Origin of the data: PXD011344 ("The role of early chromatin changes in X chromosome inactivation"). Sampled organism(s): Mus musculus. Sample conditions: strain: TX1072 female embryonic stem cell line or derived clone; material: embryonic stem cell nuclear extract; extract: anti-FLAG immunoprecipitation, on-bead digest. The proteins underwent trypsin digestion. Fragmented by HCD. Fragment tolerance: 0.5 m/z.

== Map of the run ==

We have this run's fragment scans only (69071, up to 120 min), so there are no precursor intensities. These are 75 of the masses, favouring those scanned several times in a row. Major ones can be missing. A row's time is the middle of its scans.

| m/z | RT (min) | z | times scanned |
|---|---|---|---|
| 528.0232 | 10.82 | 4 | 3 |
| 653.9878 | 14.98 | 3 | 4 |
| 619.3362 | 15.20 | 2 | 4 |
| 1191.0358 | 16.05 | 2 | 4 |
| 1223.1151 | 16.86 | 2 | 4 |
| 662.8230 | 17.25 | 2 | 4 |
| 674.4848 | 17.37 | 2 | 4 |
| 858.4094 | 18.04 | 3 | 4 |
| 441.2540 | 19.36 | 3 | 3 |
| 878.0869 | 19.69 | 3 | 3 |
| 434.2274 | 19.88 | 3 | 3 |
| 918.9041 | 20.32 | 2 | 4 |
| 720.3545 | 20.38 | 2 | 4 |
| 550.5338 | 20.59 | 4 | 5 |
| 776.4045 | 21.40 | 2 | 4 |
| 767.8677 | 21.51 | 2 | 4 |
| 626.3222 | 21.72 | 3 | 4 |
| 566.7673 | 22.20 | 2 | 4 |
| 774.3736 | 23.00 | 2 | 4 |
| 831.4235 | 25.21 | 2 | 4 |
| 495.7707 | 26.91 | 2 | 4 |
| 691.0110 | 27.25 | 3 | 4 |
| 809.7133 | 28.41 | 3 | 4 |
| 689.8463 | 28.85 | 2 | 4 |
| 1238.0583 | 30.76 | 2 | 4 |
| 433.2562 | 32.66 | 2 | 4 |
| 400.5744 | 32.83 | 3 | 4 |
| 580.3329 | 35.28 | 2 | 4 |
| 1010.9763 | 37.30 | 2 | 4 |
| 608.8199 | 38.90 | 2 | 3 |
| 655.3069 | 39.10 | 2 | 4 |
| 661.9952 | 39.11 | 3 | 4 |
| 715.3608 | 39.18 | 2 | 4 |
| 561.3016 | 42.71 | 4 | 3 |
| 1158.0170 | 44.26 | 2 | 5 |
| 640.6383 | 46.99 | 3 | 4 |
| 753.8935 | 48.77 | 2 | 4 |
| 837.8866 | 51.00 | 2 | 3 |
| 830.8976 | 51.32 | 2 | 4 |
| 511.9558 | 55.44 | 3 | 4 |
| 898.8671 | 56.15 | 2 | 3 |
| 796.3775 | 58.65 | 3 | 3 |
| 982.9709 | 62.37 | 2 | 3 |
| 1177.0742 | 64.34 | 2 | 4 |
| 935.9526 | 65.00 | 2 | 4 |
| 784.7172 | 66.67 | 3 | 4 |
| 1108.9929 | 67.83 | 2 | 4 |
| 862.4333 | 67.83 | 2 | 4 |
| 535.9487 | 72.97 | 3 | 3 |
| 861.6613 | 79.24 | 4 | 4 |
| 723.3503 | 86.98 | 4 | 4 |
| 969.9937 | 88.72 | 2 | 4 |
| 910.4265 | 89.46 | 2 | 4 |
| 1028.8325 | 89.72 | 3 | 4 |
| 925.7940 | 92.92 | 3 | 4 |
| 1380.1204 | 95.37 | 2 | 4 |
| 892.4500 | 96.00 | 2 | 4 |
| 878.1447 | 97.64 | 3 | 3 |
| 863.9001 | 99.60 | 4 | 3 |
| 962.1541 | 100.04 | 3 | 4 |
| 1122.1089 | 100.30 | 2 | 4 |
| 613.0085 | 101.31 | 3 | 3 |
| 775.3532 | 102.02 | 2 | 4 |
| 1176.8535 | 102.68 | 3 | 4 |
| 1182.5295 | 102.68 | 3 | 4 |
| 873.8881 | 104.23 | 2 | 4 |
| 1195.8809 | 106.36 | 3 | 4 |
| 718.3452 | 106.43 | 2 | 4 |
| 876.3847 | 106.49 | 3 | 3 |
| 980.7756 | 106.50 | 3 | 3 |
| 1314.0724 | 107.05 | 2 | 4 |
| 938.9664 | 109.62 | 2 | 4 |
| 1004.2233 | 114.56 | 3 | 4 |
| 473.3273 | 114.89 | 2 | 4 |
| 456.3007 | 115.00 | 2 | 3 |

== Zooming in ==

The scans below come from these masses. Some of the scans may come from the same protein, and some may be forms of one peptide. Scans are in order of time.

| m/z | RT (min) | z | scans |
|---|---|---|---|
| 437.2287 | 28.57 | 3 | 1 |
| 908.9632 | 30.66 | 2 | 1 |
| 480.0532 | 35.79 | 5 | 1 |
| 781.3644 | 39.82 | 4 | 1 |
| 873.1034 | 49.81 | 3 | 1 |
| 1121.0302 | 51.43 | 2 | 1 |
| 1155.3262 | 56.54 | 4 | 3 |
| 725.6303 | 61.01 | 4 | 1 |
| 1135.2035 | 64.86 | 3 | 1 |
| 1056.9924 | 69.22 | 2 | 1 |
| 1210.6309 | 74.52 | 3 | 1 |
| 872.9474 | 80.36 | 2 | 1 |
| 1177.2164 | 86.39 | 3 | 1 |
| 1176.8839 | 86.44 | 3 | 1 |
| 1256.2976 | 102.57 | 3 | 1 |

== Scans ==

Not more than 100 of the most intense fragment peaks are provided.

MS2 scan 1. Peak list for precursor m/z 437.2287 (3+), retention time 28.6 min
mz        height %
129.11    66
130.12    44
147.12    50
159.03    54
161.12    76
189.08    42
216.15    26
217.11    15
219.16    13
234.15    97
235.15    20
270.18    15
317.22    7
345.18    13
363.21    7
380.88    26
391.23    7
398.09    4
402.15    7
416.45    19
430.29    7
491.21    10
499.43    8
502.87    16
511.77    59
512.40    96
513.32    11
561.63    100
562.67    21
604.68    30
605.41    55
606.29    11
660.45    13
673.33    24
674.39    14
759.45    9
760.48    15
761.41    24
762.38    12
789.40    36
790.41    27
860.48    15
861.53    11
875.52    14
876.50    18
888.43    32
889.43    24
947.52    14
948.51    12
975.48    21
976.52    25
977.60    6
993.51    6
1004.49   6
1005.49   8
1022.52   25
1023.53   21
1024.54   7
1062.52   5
Suggested sequence: TSVFDRLGAESK
Chance of being right: 0.99
Source protein: Uncharacterized protein C19orf47 homolog (Q8R3Y5)
Assigned peaks:
- 129.11: y1-H2O
- 147.12: y1
- 161.12: a2
- 189.08: b2
- 216.15: y2-H2O
- 234.15: y2
- 270.18: b3-H2O
- 363.21: y3
- 380.88: y7 2+
- 491.21: y5
- 502.87: y9-H2O 2+
- 511.77: y9 2+
- 561.63: y10 2+
- 604.68: y11 2+
- 760.48: y7
- 875.52: y8
- 876.50: b8
- 947.52: b9
- 1004.49: y9-H2O
- 1005.49: y9-NH3
- 1022.52: y9

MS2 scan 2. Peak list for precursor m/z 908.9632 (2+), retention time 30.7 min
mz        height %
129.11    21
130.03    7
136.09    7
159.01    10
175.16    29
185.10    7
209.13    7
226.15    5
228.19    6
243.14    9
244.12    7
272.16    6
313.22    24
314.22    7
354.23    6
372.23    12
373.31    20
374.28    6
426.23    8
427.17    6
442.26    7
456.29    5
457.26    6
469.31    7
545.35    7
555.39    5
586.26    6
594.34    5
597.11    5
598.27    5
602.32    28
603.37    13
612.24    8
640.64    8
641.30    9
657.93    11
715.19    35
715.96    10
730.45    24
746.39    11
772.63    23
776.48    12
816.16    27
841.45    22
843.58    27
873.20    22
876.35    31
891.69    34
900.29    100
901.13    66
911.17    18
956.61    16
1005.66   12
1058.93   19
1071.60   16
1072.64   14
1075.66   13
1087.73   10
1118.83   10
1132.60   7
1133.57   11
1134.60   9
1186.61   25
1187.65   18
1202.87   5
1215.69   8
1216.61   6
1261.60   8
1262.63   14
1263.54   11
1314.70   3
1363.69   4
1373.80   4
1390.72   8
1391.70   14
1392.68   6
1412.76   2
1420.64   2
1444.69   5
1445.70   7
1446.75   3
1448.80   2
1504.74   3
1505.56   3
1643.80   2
Suggested sequence: WSDNKDDILKGGDVVR
Chance of being right: 0.99
Source protein: Inositol 1,4,5-trisphosphate-gated calcium channel ITPR1 (Itpr1, P11881)
Assigned peaks:
- 175.16: y1
- 373.31: y3
- 374.28: y3 isotope
- 545.35: y5
- 602.32: y6
- 603.37: y6 isotope
- 657.93: y12 2+
- 715.19: y13 2+
- 730.45: y7
- 746.39: b6
- 772.63: y14 2+ or b14 2+
- 816.16: y15 2+
- 843.58: y8
- 900.29: p-H2O 2+
- 956.61: y9
- 1071.60: y10
- 1072.64: y10 isotope
- 1186.61: y11
- 1187.65: y11 isotope
- 1215.69: b10
- 1216.61: b10 isotope
- 1314.70: y12
- 1444.69: b13

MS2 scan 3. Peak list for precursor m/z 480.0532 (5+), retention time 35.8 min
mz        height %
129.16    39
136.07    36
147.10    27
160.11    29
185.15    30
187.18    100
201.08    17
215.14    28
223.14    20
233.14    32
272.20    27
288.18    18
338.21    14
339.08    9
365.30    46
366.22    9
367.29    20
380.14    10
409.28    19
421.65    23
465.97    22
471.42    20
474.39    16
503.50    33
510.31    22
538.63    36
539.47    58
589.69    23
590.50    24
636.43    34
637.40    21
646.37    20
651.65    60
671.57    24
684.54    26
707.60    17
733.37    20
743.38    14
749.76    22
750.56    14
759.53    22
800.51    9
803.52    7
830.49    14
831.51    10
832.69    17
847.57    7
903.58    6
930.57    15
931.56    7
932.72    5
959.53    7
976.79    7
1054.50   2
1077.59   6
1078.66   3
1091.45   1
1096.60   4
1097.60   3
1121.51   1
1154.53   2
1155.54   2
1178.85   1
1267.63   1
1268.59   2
Suggested sequence: MTLVSNSHLGLFHQDKEAGAIK
Chance of being right: 0.99
Source protein: Pleckstrin homology domain containing, family G (with RhoGef domain) member 1 (Plekhg1, A0A5F8MPP0)
Assigned peaks:
- 129.16: y1-H2O
- 147.10: y1
- 215.14: b2-H2O
- 223.14: b4 2+
- 233.14: b2
- 367.29: b7 2+
- 646.37: b6
- 651.65: y18 3+
- 684.54: y19 3+
- 707.60: y13 2+
- 733.37: b7
- 832.69: y15 2+
- 959.53: y9
- 976.79: y18 2+
- 1096.60: y10
- 1097.60: y10 isotope

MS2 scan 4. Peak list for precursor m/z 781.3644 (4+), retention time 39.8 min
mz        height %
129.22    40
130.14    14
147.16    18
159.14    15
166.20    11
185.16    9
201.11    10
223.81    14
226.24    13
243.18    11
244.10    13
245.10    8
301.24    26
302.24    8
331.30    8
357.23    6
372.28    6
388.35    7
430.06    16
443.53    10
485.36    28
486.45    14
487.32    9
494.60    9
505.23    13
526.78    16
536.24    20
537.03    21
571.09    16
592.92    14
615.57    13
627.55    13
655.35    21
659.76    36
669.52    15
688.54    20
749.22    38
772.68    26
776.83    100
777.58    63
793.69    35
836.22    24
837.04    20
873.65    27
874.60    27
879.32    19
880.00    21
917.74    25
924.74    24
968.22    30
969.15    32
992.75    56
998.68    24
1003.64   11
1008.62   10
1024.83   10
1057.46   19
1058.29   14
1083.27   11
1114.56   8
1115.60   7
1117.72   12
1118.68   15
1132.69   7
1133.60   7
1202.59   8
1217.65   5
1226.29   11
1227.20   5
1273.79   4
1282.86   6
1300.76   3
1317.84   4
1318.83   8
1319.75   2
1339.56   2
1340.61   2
Suggested sequence: KEVEETDEM[Oxidation]DQVELVDFDPNQERRR
Chance of being right: 0.99
Source protein: DnaJ homolog subfamily A member 1 (Dnaja1, P63037)
Assigned peaks:
- 166.20: y2 2+
- 244.10: y3 2+ or b4 2+
- 331.30: y2
- 357.23: b3
- 776.83: p-H2O 4+
- 880.00: y21 3+
- 1008.62: y16 2+
- 1217.65: y9
- 1318.83: b22 2+

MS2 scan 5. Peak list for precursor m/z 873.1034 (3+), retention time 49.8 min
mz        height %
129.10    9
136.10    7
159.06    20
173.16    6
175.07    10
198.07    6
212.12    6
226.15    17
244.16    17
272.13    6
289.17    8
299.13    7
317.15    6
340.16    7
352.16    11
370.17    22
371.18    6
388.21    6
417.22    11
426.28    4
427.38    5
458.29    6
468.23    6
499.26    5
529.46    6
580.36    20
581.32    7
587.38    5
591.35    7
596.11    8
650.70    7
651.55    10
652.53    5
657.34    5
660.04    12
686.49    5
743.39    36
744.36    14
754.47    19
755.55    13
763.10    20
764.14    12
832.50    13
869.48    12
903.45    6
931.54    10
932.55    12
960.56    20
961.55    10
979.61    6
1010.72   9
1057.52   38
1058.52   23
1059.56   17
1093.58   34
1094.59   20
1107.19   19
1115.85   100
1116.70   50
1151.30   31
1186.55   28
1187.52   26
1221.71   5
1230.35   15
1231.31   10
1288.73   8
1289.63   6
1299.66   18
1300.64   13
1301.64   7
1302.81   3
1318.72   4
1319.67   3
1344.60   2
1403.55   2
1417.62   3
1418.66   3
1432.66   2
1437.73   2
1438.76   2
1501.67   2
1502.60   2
Suggested sequence: GTGTAPLRPGANPQLEWQYYQNR
Chance of being right: 0.99
Source protein: DNA repair protein REV1 (Rev1, Q920Q2)
Assigned peaks:
- 136.10: imm Y
- 175.07: y1
- 198.07: b3-H2O
- 272.13: y2-NH3
- 289.17: y2
- 299.13: b4-H2O
- 317.15: b4
- 370.17: b5-H2O
- 371.18: b5-H2O isotope
- 388.21: b5
- 417.22: y3
- 426.28: b9 2+
- 529.46: y7 2+
- 580.36: y4
- 581.32: y4 isotope
- 596.11: b13 2+
- 660.04: b14 2+
- 743.39: y5
- 744.36: y5 isotope
- 754.47: b8
- 763.10: y11 2+
- 932.55: y15 2+
- 979.61: b11
- 1010.72: y16 2+ or b19-H2O 2+
- 1057.52: y7
- 1058.52: y7 isotope
- 1093.58: b12
- 1094.59: b12 isotope
- 1115.85: y18 2+
- 1151.30: y19 2+
- 1186.55: y8
- 1187.52: y8 isotope
- 1230.35: y21 2+
- 1299.66: y9
- 1300.64: y9 isotope
- 1318.72: b14
- 1319.67: b14 isotope

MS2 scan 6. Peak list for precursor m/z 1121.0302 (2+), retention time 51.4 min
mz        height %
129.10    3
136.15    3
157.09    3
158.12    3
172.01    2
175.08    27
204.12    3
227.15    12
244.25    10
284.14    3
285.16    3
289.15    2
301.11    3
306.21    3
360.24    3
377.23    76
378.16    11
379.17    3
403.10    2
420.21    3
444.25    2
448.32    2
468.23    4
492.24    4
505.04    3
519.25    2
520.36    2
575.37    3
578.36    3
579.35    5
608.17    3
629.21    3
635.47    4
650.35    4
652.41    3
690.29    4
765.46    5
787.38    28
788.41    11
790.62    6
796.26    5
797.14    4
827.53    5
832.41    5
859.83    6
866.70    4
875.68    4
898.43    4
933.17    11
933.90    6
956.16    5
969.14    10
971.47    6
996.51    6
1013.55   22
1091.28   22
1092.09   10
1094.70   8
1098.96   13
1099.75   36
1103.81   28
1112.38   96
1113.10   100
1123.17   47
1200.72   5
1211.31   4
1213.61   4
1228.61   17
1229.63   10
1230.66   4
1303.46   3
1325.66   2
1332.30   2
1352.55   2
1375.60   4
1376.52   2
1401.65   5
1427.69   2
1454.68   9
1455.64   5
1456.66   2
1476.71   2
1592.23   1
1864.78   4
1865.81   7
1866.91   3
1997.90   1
Suggested sequence: SRGFGFITFTNPEHASDAMR
Chance of being right: 0.99
Source protein: RNA-binding protein 3 (Rbm3, O89086)
Assigned peaks:
- 157.09: y1-H2O
- 158.12: y1-NH3
- 175.08: y1
- 227.15: b2-NH3
- 244.25: b2
- 284.14: b3-NH3
- 289.15: y2-NH3
- 301.11: b3
- 306.21: y2
- 360.24: y3-NH3
- 377.23: y3
- 378.16: y3 isotope
- 420.21: a4
- 448.32: b4
- 492.24: y4
- 579.35: y5
- 635.47: b6-NH3
- 650.35: y6
- 652.41: b6
- 765.46: b7
- 787.38: y7
- 788.41: y7 isotope
- 898.43: y8-H2O
- 933.17: b17 2+
- 1013.55: b9 or y9
- 1112.38: p-H2O 2+
- 1200.72: a11
- 1228.61: y11 or b11
- 1325.66: b12
- 1375.60: y12
- 1376.52: y12 isotope
- 1454.68: b13
- 1455.64: b13 isotope
- 1476.71: y13
- 1864.78: b17
- 1997.90: y18

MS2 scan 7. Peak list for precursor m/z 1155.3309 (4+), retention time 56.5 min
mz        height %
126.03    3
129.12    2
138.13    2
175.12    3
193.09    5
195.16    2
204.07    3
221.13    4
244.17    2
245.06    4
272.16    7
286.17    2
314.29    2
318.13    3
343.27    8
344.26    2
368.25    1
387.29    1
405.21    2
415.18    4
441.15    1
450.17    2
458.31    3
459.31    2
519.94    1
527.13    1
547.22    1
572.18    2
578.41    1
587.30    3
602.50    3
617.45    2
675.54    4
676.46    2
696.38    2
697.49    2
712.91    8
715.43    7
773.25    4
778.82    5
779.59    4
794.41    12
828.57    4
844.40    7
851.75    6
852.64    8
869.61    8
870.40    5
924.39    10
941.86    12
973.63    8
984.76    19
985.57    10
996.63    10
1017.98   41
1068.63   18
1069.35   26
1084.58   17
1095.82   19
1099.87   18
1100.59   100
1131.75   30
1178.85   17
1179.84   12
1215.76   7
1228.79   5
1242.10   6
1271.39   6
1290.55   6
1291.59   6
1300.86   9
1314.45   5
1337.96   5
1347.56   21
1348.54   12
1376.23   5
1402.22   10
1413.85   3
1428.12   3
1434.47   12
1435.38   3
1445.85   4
Suggested sequence: no reliable match

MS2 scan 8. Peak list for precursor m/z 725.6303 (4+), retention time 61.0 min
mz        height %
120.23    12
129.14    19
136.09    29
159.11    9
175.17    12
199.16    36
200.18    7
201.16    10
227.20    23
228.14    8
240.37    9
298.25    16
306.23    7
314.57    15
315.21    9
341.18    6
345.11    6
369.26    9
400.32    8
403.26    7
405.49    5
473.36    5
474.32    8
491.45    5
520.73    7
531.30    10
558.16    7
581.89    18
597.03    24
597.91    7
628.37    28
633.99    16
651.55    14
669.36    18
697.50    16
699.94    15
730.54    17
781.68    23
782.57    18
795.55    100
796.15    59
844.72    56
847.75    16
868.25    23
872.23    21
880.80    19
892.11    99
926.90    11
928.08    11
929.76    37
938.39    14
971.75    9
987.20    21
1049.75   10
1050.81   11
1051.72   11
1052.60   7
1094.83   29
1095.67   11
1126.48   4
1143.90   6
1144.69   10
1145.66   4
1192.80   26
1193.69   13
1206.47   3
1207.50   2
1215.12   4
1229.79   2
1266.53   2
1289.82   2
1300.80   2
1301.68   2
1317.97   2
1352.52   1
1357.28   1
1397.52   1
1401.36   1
Suggested sequence: LLAAFPVSKDDAPERLYVDSTHELGR
Chance of being right: 0.99
Source protein: Pleckstrin homology domain containing, family G (with RhoGef domain) member 1 (Plekhg1, A0A5F8MPP0)
Assigned peaks:
- 120.23: imm F
- 136.09: imm Y
- 175.17: y1
- 199.16: a2
- 227.20: b2
- 298.25: b3
- 306.23: y5 2+
- 341.18: a4
- 345.11: y3
- 369.26: b4
- 400.32: y7 2+ or b8 2+
- 474.32: y4
- 558.16: y14 3+
- 581.89: y15 3+
- 795.55: y21 3+
- 844.72: y22 3+
- 868.25: y23 3+
- 872.23: y15 2+
- 892.11: y24 3+
- 929.76: y16 2+ or y25 3+
- 987.20: y17 2+
- 1050.81: y18 2+ or b19 2+
- 1094.83: y19 2+ or b20 2+
- 1143.90: y20 2+
- 1192.80: y21 2+
- 1289.82: y11

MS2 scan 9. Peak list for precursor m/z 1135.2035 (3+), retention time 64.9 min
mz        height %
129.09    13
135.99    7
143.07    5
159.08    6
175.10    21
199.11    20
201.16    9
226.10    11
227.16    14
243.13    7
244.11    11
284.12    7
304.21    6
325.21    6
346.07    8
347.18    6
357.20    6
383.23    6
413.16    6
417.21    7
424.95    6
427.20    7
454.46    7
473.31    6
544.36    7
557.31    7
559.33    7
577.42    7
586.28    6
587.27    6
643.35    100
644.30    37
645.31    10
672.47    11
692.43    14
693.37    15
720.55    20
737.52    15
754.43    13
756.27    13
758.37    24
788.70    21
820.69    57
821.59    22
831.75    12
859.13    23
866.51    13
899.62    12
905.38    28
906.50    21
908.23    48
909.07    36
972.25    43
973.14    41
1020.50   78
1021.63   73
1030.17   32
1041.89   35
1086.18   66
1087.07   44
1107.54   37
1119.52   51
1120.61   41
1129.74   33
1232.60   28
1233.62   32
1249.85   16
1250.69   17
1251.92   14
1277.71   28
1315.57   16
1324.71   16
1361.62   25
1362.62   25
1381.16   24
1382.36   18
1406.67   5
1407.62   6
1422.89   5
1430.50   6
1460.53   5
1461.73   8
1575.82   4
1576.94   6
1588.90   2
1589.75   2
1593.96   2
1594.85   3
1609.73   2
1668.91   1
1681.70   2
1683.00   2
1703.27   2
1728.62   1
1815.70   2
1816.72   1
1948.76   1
Suggested sequence: LLPERKEVEETDEMDQVELVDFDPNQER selected as M+1
Chance of being right: 0.60
Not ruled out: LLPERKEVEETDEMDQ[Deamidated]VELVDFDPNQER (prob. 0.20); other (prob. 0.20)
A deamidated peptide is hard to tell from a heavier isotope of the unmodified one.
Source protein: DnaJ homolog subfamily A member 1 (Dnaja1, P63037), if the peptide is right
Assigned peaks (top candidate):
- 175.10: y1
- 199.11: a2
- 227.16: b2
- 304.21: y2
- 643.35: y5
- 644.30: y5 isotope
- 720.55: b12 2+
- 737.52: b6
- 758.37: y6
- 866.51: b7
- 905.38: y7
- 906.50: y7 isotope
- 908.23: b15 2+
- 972.25: b16 2+
- 1020.50: y8
- 1086.18: b18 2+
- 1119.52: y9
- 1120.61: y9 isotope
- 1232.60: y10
- 1249.85: b21 2+
- 1324.71: b11
- 1361.62: y11
- 1362.62: y11 isotope

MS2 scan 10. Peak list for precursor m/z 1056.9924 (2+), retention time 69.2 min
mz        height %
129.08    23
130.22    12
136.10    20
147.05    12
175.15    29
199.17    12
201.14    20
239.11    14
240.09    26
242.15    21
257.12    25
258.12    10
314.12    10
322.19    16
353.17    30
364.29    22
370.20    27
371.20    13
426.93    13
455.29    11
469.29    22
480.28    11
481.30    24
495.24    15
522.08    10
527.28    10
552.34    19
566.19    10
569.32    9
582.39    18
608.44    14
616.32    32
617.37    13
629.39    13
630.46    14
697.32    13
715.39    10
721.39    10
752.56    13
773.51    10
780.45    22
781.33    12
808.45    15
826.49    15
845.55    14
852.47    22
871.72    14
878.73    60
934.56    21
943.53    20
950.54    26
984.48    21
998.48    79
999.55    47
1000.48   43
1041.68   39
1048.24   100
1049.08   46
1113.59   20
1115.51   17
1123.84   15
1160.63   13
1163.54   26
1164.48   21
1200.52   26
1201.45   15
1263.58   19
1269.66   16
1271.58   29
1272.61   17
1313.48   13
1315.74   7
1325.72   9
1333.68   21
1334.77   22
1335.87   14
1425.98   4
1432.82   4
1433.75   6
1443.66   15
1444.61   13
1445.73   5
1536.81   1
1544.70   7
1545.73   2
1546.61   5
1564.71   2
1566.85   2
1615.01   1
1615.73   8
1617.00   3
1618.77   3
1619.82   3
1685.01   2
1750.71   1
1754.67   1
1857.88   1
Suggested sequence: QQLQATGDASESAEDIFFR
Chance of being right: 0.99
Source protein: Splicing factor Cactin (Cactin, Q9CS00)
Assigned peaks:
- 175.15: y1
- 239.11: b2-H2O
- 240.09: b2-NH3
- 257.12: b2
- 322.19: y2
- 353.17: b3-NH3
- 370.20: b3
- 469.29: y3
- 480.28: b4-H2O
- 481.30: b4-NH3
- 552.34: b5-NH3
- 569.32: b5
- 582.39: y4
- 697.32: y5
- 808.45: y15 2+ or y6-H2O
- 826.49: y6
- 984.48: y8
- 1048.24: p-H2O 2+
- 1113.59: y9
- 1200.52: y10
- 1201.45: y10 isotope
- 1271.58: y11
- 1272.61: y11 isotope
- 1443.66: y13
- 1444.61: y13 isotope
- 1544.70: y14
- 1545.73: y14 isotope
- 1615.73: y15

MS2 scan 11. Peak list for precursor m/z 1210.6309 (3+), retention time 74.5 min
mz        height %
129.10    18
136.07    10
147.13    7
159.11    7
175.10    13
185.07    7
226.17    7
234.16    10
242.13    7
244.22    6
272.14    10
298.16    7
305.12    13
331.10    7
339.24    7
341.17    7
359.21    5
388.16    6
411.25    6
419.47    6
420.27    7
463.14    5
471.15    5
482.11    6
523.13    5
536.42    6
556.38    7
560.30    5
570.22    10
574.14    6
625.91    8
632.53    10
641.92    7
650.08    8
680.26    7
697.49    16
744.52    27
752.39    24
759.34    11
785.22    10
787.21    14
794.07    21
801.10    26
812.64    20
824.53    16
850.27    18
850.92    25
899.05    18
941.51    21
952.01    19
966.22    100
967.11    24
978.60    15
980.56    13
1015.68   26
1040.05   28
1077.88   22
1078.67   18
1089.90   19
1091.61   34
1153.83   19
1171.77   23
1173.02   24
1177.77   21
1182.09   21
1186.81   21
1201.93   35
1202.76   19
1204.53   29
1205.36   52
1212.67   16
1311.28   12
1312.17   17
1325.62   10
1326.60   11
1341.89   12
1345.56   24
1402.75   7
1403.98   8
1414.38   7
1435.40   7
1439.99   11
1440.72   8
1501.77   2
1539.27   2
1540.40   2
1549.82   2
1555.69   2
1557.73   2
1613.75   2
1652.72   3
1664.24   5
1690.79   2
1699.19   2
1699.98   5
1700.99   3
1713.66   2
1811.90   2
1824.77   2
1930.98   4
Suggested sequence: IGTSPLKEDKEAFAIVPVSPAEVRDLDFANDASK
Chance of being right: 0.99
Source protein: Inositol 1,4,5-trisphosphate-gated calcium channel ITPR1 (Itpr1, P11881)
Assigned peaks:
- 129.10: y1-H2O
- 147.13: y1
- 234.16: y2
- 244.22: a3
- 272.14: b3
- 305.12: y3
- 331.10: a4
- 341.17: b4-H2O
- 359.21: b4
- 420.27: y4
- 471.15: b9 2+
- 680.26: b7-NH3
- 697.49: b7
- 744.52: b14 2+
- 752.39: y7
- 794.07: b23 3+
- 801.10: b15 2+
- 824.53: y15 2+
- 850.92: b16 2+
- 899.05: b17 2+
- 941.51: b9
- 966.22: y18 2+
- 978.60: y27 3+
- 980.56: y9
- 1015.68: y19 2+
- 1091.61: y30 3+
- 1325.62: b25 2+
- 1345.56: y25 2+
- 1402.75: y26 2+
- 1439.99: b27 2+
- 1699.19: b32 2+
- 1699.98: b16
- 1700.99: b16 isotope
- 1930.98: y18

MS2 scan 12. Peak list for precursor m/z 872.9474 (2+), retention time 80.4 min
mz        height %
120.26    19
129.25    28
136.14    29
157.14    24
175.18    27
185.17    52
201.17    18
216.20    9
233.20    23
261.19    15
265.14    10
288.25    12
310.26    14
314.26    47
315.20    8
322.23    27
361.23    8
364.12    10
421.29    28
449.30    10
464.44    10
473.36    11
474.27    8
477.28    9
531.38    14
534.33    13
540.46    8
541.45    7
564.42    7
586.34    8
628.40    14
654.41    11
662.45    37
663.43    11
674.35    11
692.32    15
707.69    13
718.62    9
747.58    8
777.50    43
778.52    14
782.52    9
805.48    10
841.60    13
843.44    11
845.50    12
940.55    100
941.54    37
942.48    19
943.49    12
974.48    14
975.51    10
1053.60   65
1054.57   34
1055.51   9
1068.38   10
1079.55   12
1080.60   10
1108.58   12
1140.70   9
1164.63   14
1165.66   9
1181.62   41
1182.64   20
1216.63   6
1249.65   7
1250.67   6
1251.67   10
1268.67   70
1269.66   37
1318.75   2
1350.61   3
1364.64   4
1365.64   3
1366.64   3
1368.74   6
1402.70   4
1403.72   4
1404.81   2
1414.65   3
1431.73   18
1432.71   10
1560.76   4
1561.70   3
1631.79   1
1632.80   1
Suggested sequence: IAEYSQLYDQIVFR
Chance of being right: 0.99
Source protein: Pleckstrin homology domain containing, family G (with RhoGef domain) member 1 (Plekhg1, A0A5F8MPP0)
Assigned peaks:
- 120.26: imm F
- 136.14: imm Y
- 157.14: a2 or y1-H2O
- 175.18: y1
- 185.17: b2
- 314.26: b3
- 322.23: y2
- 421.29: y3
- 449.30: a4
- 477.28: b4
- 534.33: y4
- 564.42: b5
- 662.45: y5
- 663.43: y5 isotope
- 674.35: b6-H2O
- 692.32: b6
- 777.50: y6
- 778.52: y6 isotope
- 805.48: b7
- 940.55: y7
- 941.54: y7 isotope
- 1053.60: y8
- 1054.57: y8 isotope
- 1164.63: y9-NH3
- 1165.66: y9-NH3 isotope
- 1181.62: y9
- 1182.64: y9 isotope
- 1251.67: y10-NH3
- 1268.67: y10
- 1269.66: y10 isotope
- 1414.65: y11-NH3
- 1431.73: y11
- 1432.71: y11 isotope
- 1560.76: y12
- 1561.70: y12 isotope
- 1631.79: y13
- 1632.80: y13 isotope

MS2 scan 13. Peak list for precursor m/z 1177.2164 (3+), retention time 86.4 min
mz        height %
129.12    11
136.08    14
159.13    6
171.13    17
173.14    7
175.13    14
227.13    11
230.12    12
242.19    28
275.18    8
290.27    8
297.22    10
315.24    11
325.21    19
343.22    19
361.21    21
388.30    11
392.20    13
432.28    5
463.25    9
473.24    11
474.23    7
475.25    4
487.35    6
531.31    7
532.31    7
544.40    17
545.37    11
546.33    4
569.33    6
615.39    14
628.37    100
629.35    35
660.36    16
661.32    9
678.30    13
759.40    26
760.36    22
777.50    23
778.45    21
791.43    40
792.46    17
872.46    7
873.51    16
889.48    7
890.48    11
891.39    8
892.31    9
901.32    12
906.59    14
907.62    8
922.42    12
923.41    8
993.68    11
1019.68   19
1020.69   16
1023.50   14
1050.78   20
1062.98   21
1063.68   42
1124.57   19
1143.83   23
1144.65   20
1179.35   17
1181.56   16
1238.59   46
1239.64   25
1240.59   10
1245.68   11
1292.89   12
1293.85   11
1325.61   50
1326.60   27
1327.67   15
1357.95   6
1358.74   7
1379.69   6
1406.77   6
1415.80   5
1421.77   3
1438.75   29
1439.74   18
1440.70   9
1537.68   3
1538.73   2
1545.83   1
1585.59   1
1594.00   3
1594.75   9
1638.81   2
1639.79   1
Suggested sequence: LGATPEMDEDLAWDSDN[Deamidated]DSSSSSVLQYAGVLKK
Chance of being right: 0.75
Not ruled out: LGATPEMDEDLAWDSDNDSSSSSVLQYAGVLKK selected as M+1 (prob. 0.10)
A deamidated peptide is hard to tell from a heavier isotope of the unmodified one.
Source protein: Uncharacterized protein C19orf47 homolog (Q8R3Y5)
Assigned peaks (top candidate):
- 129.12: y1-H2O
- 136.08: imm Y
- 159.13: imm W
- 171.13: b2
- 242.19: b3
- 275.18: y2
- 315.24: a4
- 325.21: b4-H2O
- 343.22: b4
- 388.30: y3
- 487.35: y4
- 544.40: y5
- 569.33: b6
- 615.39: y6
- 777.50: y15 2+
- 778.45: y7
- 889.48: y8-NH3
- 906.59: y8
- 907.62: y8 isotope
- 922.42: b17-H2O 2+
- 993.68: y19 2+
- 1019.68: y9
- 1023.50: b19-H2O 2+
- 1292.89: y12
- 1379.69: y13
- 1406.77: y26-H2O 2+
- 1415.80: y26 2+

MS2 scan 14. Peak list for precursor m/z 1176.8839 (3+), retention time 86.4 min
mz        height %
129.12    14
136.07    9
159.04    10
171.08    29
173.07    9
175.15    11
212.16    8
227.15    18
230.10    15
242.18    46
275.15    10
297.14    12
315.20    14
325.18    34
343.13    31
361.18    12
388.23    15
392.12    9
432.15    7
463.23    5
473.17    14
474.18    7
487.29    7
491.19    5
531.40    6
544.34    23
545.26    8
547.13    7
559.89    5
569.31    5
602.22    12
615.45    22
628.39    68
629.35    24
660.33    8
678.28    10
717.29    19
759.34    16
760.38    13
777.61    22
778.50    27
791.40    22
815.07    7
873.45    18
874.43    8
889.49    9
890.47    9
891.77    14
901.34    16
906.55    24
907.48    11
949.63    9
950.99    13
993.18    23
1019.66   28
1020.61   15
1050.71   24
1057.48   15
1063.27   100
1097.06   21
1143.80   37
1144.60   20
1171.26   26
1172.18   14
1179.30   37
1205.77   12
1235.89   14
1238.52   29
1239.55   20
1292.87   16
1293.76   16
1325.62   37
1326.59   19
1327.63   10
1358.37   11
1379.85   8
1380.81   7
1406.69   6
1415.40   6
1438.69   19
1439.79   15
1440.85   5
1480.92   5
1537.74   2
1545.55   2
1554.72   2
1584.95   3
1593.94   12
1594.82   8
Suggested sequence: LGATPEMDEDLAWDSDNDSSSSSVLQYAGVLKK
Chance of being right: 0.99
Source protein: Uncharacterized protein C19orf47 homolog (Q8R3Y5)
Assigned peaks:
- 129.12: y1-H2O
- 136.07: imm Y
- 159.04: imm W
- 171.08: b2
- 242.18: b3
- 275.15: y2
- 315.20: a4
- 325.18: b4-H2O
- 343.13: b4
- 388.23: y3
- 487.29: y4
- 544.34: y5
- 545.26: y5 isotope
- 559.89: y10 2+
- 569.31: b6
- 615.45: y6
- 777.61: y15 2+
- 778.50: y7
- 889.49: y8-NH3
- 906.55: y8
- 907.48: y8 isotope
- 949.63: y18 2+
- 993.18: y19 2+
- 1019.66: y9
- 1020.61: y9 isotope
- 1050.71: y20 2+
- 1063.27: y29 3+
- 1143.80: y21 2+
- 1179.30: y22 2+
- 1205.77: y11
- 1235.89: y23 2+
- 1379.85: y13
- 1380.81: y13 isotope
- 1415.40: y26 2+
- 1480.92: y27 2+
- 1545.55: y28 2+
- 1584.95: y29-H2O 2+
- 1593.94: y29 2+

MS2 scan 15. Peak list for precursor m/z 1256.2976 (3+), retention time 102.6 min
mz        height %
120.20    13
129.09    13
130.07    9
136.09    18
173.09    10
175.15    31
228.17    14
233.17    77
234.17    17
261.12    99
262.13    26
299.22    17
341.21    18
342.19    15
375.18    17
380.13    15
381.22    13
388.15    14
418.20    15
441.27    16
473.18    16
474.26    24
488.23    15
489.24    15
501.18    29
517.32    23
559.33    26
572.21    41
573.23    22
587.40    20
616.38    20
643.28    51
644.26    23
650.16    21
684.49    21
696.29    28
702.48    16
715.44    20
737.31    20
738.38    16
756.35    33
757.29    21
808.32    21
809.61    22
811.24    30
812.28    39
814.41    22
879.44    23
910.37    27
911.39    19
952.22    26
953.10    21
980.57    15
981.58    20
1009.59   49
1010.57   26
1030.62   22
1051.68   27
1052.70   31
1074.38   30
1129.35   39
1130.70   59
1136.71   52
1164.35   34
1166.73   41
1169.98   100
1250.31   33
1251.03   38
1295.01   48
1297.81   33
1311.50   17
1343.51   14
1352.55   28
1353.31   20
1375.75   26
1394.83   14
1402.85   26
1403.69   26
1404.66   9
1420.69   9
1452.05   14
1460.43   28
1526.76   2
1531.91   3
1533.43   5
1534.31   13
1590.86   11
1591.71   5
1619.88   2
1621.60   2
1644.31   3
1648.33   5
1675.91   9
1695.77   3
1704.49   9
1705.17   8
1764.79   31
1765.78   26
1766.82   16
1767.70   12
Suggested sequence: LFVGGLN[Deamidated]FNTDEQALEDHFSSFGPISEVVVVKDR
Chance of being right: 0.50
Not ruled out: LFVGGLNFNTDEQ[Deamidated]ALEDHFSSFGPISEVVVVKDR (prob. 0.15); LFVGGLNFN[Deamidated]TDEQALEDHFSSFGPISEVVVVKDR (prob. 0.10); other (prob. 0.25)
Positional isomers that this scan does not fully resolve.
Source protein: RNA-binding protein 3 (Rbm3, O89086), if the peptide is right
Assigned peaks (top candidate):
- 120.20: imm F
- 175.15: y1
- 233.17: a2
- 261.12: b2
- 418.20: y3
- 474.26: b5
- 517.32: y4
- 587.40: b6
- 616.38: y5
- 684.49: b7-H2O
- 702.48: b7
- 715.44: y6
- 814.41: y7
- 952.22: y17 2+
- 1009.59: y18 2+
- 1030.62: y9
- 1074.38: y19 2+
- 1130.70: y20 2+
- 1136.71: y31 3+
- 1169.98: y32 3+
- 1250.31: p-H2O 3+
- 1295.01: y23 2+
- 1297.81: y12
- 1352.55: y24 2+
- 1402.85: y25 2+
- 1403.69: b26-H2O 2+
- 1526.76: b28 2+
- 1531.91: y14
- 1533.43: y27 2+
- 1590.86: y28 2+
- 1704.49: y31 2+

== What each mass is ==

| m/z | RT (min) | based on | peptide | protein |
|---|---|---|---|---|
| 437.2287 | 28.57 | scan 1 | TSVFDRLGAESK | Uncharacterized protein C19orf47 homolog (Q8R3Y5) |
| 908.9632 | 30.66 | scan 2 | WSDNKDDILKGGDVVR | Itpr1 |
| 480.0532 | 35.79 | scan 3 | MTLVSNSHLGLFHQDKEAGAIK | Plekhg1 |
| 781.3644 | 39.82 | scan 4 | KEVEETDEM[Oxidation]DQVELVDFDPNQERRR | Dnaja1 |
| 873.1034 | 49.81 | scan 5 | GTGTAPLRPGANPQLEWQYYQNR | Rev1 |
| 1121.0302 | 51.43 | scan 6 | SRGFGFITFTNPEHASDAMR | Rbm3 |
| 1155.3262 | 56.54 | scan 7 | no label | - |
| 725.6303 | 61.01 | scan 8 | LLAAFPVSKDDAPERLYVDSTHELGR | Plekhg1 |
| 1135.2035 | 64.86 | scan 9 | LLPERKEVEETDEMDQVELVDFDPNQER selected as M+1 (uncertain) | Dnaja1, if the peptide is right |
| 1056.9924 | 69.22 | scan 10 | QQLQATGDASESAEDIFFR | Cactin |
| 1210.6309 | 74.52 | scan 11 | IGTSPLKEDKEAFAIVPVSPAEVRDLDFANDASK | Itpr1 |
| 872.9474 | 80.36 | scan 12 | IAEYSQLYDQIVFR | Plekhg1 |
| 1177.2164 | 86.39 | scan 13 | LGATPEMDEDLAWDSDN[Deamidated]DSSSSSVLQYAGVLKK (uncertain) | Uncharacterized protein C19orf47 homolog (Q8R3Y5) |
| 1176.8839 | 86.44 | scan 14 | LGATPEMDEDLAWDSDNDSSSSSVLQYAGVLKK | Uncharacterized protein C19orf47 homolog (Q8R3Y5) |
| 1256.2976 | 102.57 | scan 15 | LFVGGLN[Deamidated]FNTDEQALEDHFSSFGPISEVVVVKDR (only a guess) | Rbm3, if the peptide is right |

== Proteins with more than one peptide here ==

- Scans 1, 13 and 14: 2 peptides of Uncharacterized protein C19orf47 homolog (Q8R3Y5). These scans cover residues 228-239 and 255-287 of its 413 residues.
- Scans 2 and 11: 2 peptides of Inositol 1,4,5-trisphosphate-gated calcium channel ITPR1 (Itpr1, P11881). These scans cover residues 226-241 and 418-451 of its 2749 residues.
- Scans 3, 8 and 12: 3 peptides of Pleckstrin homology domain containing, family G (with RhoGef domain) member 1 (Plekhg1, A0A5F8MPP0). These scans cover residues 107-128, 942-967 and 1119-1132 of its 1465 residues.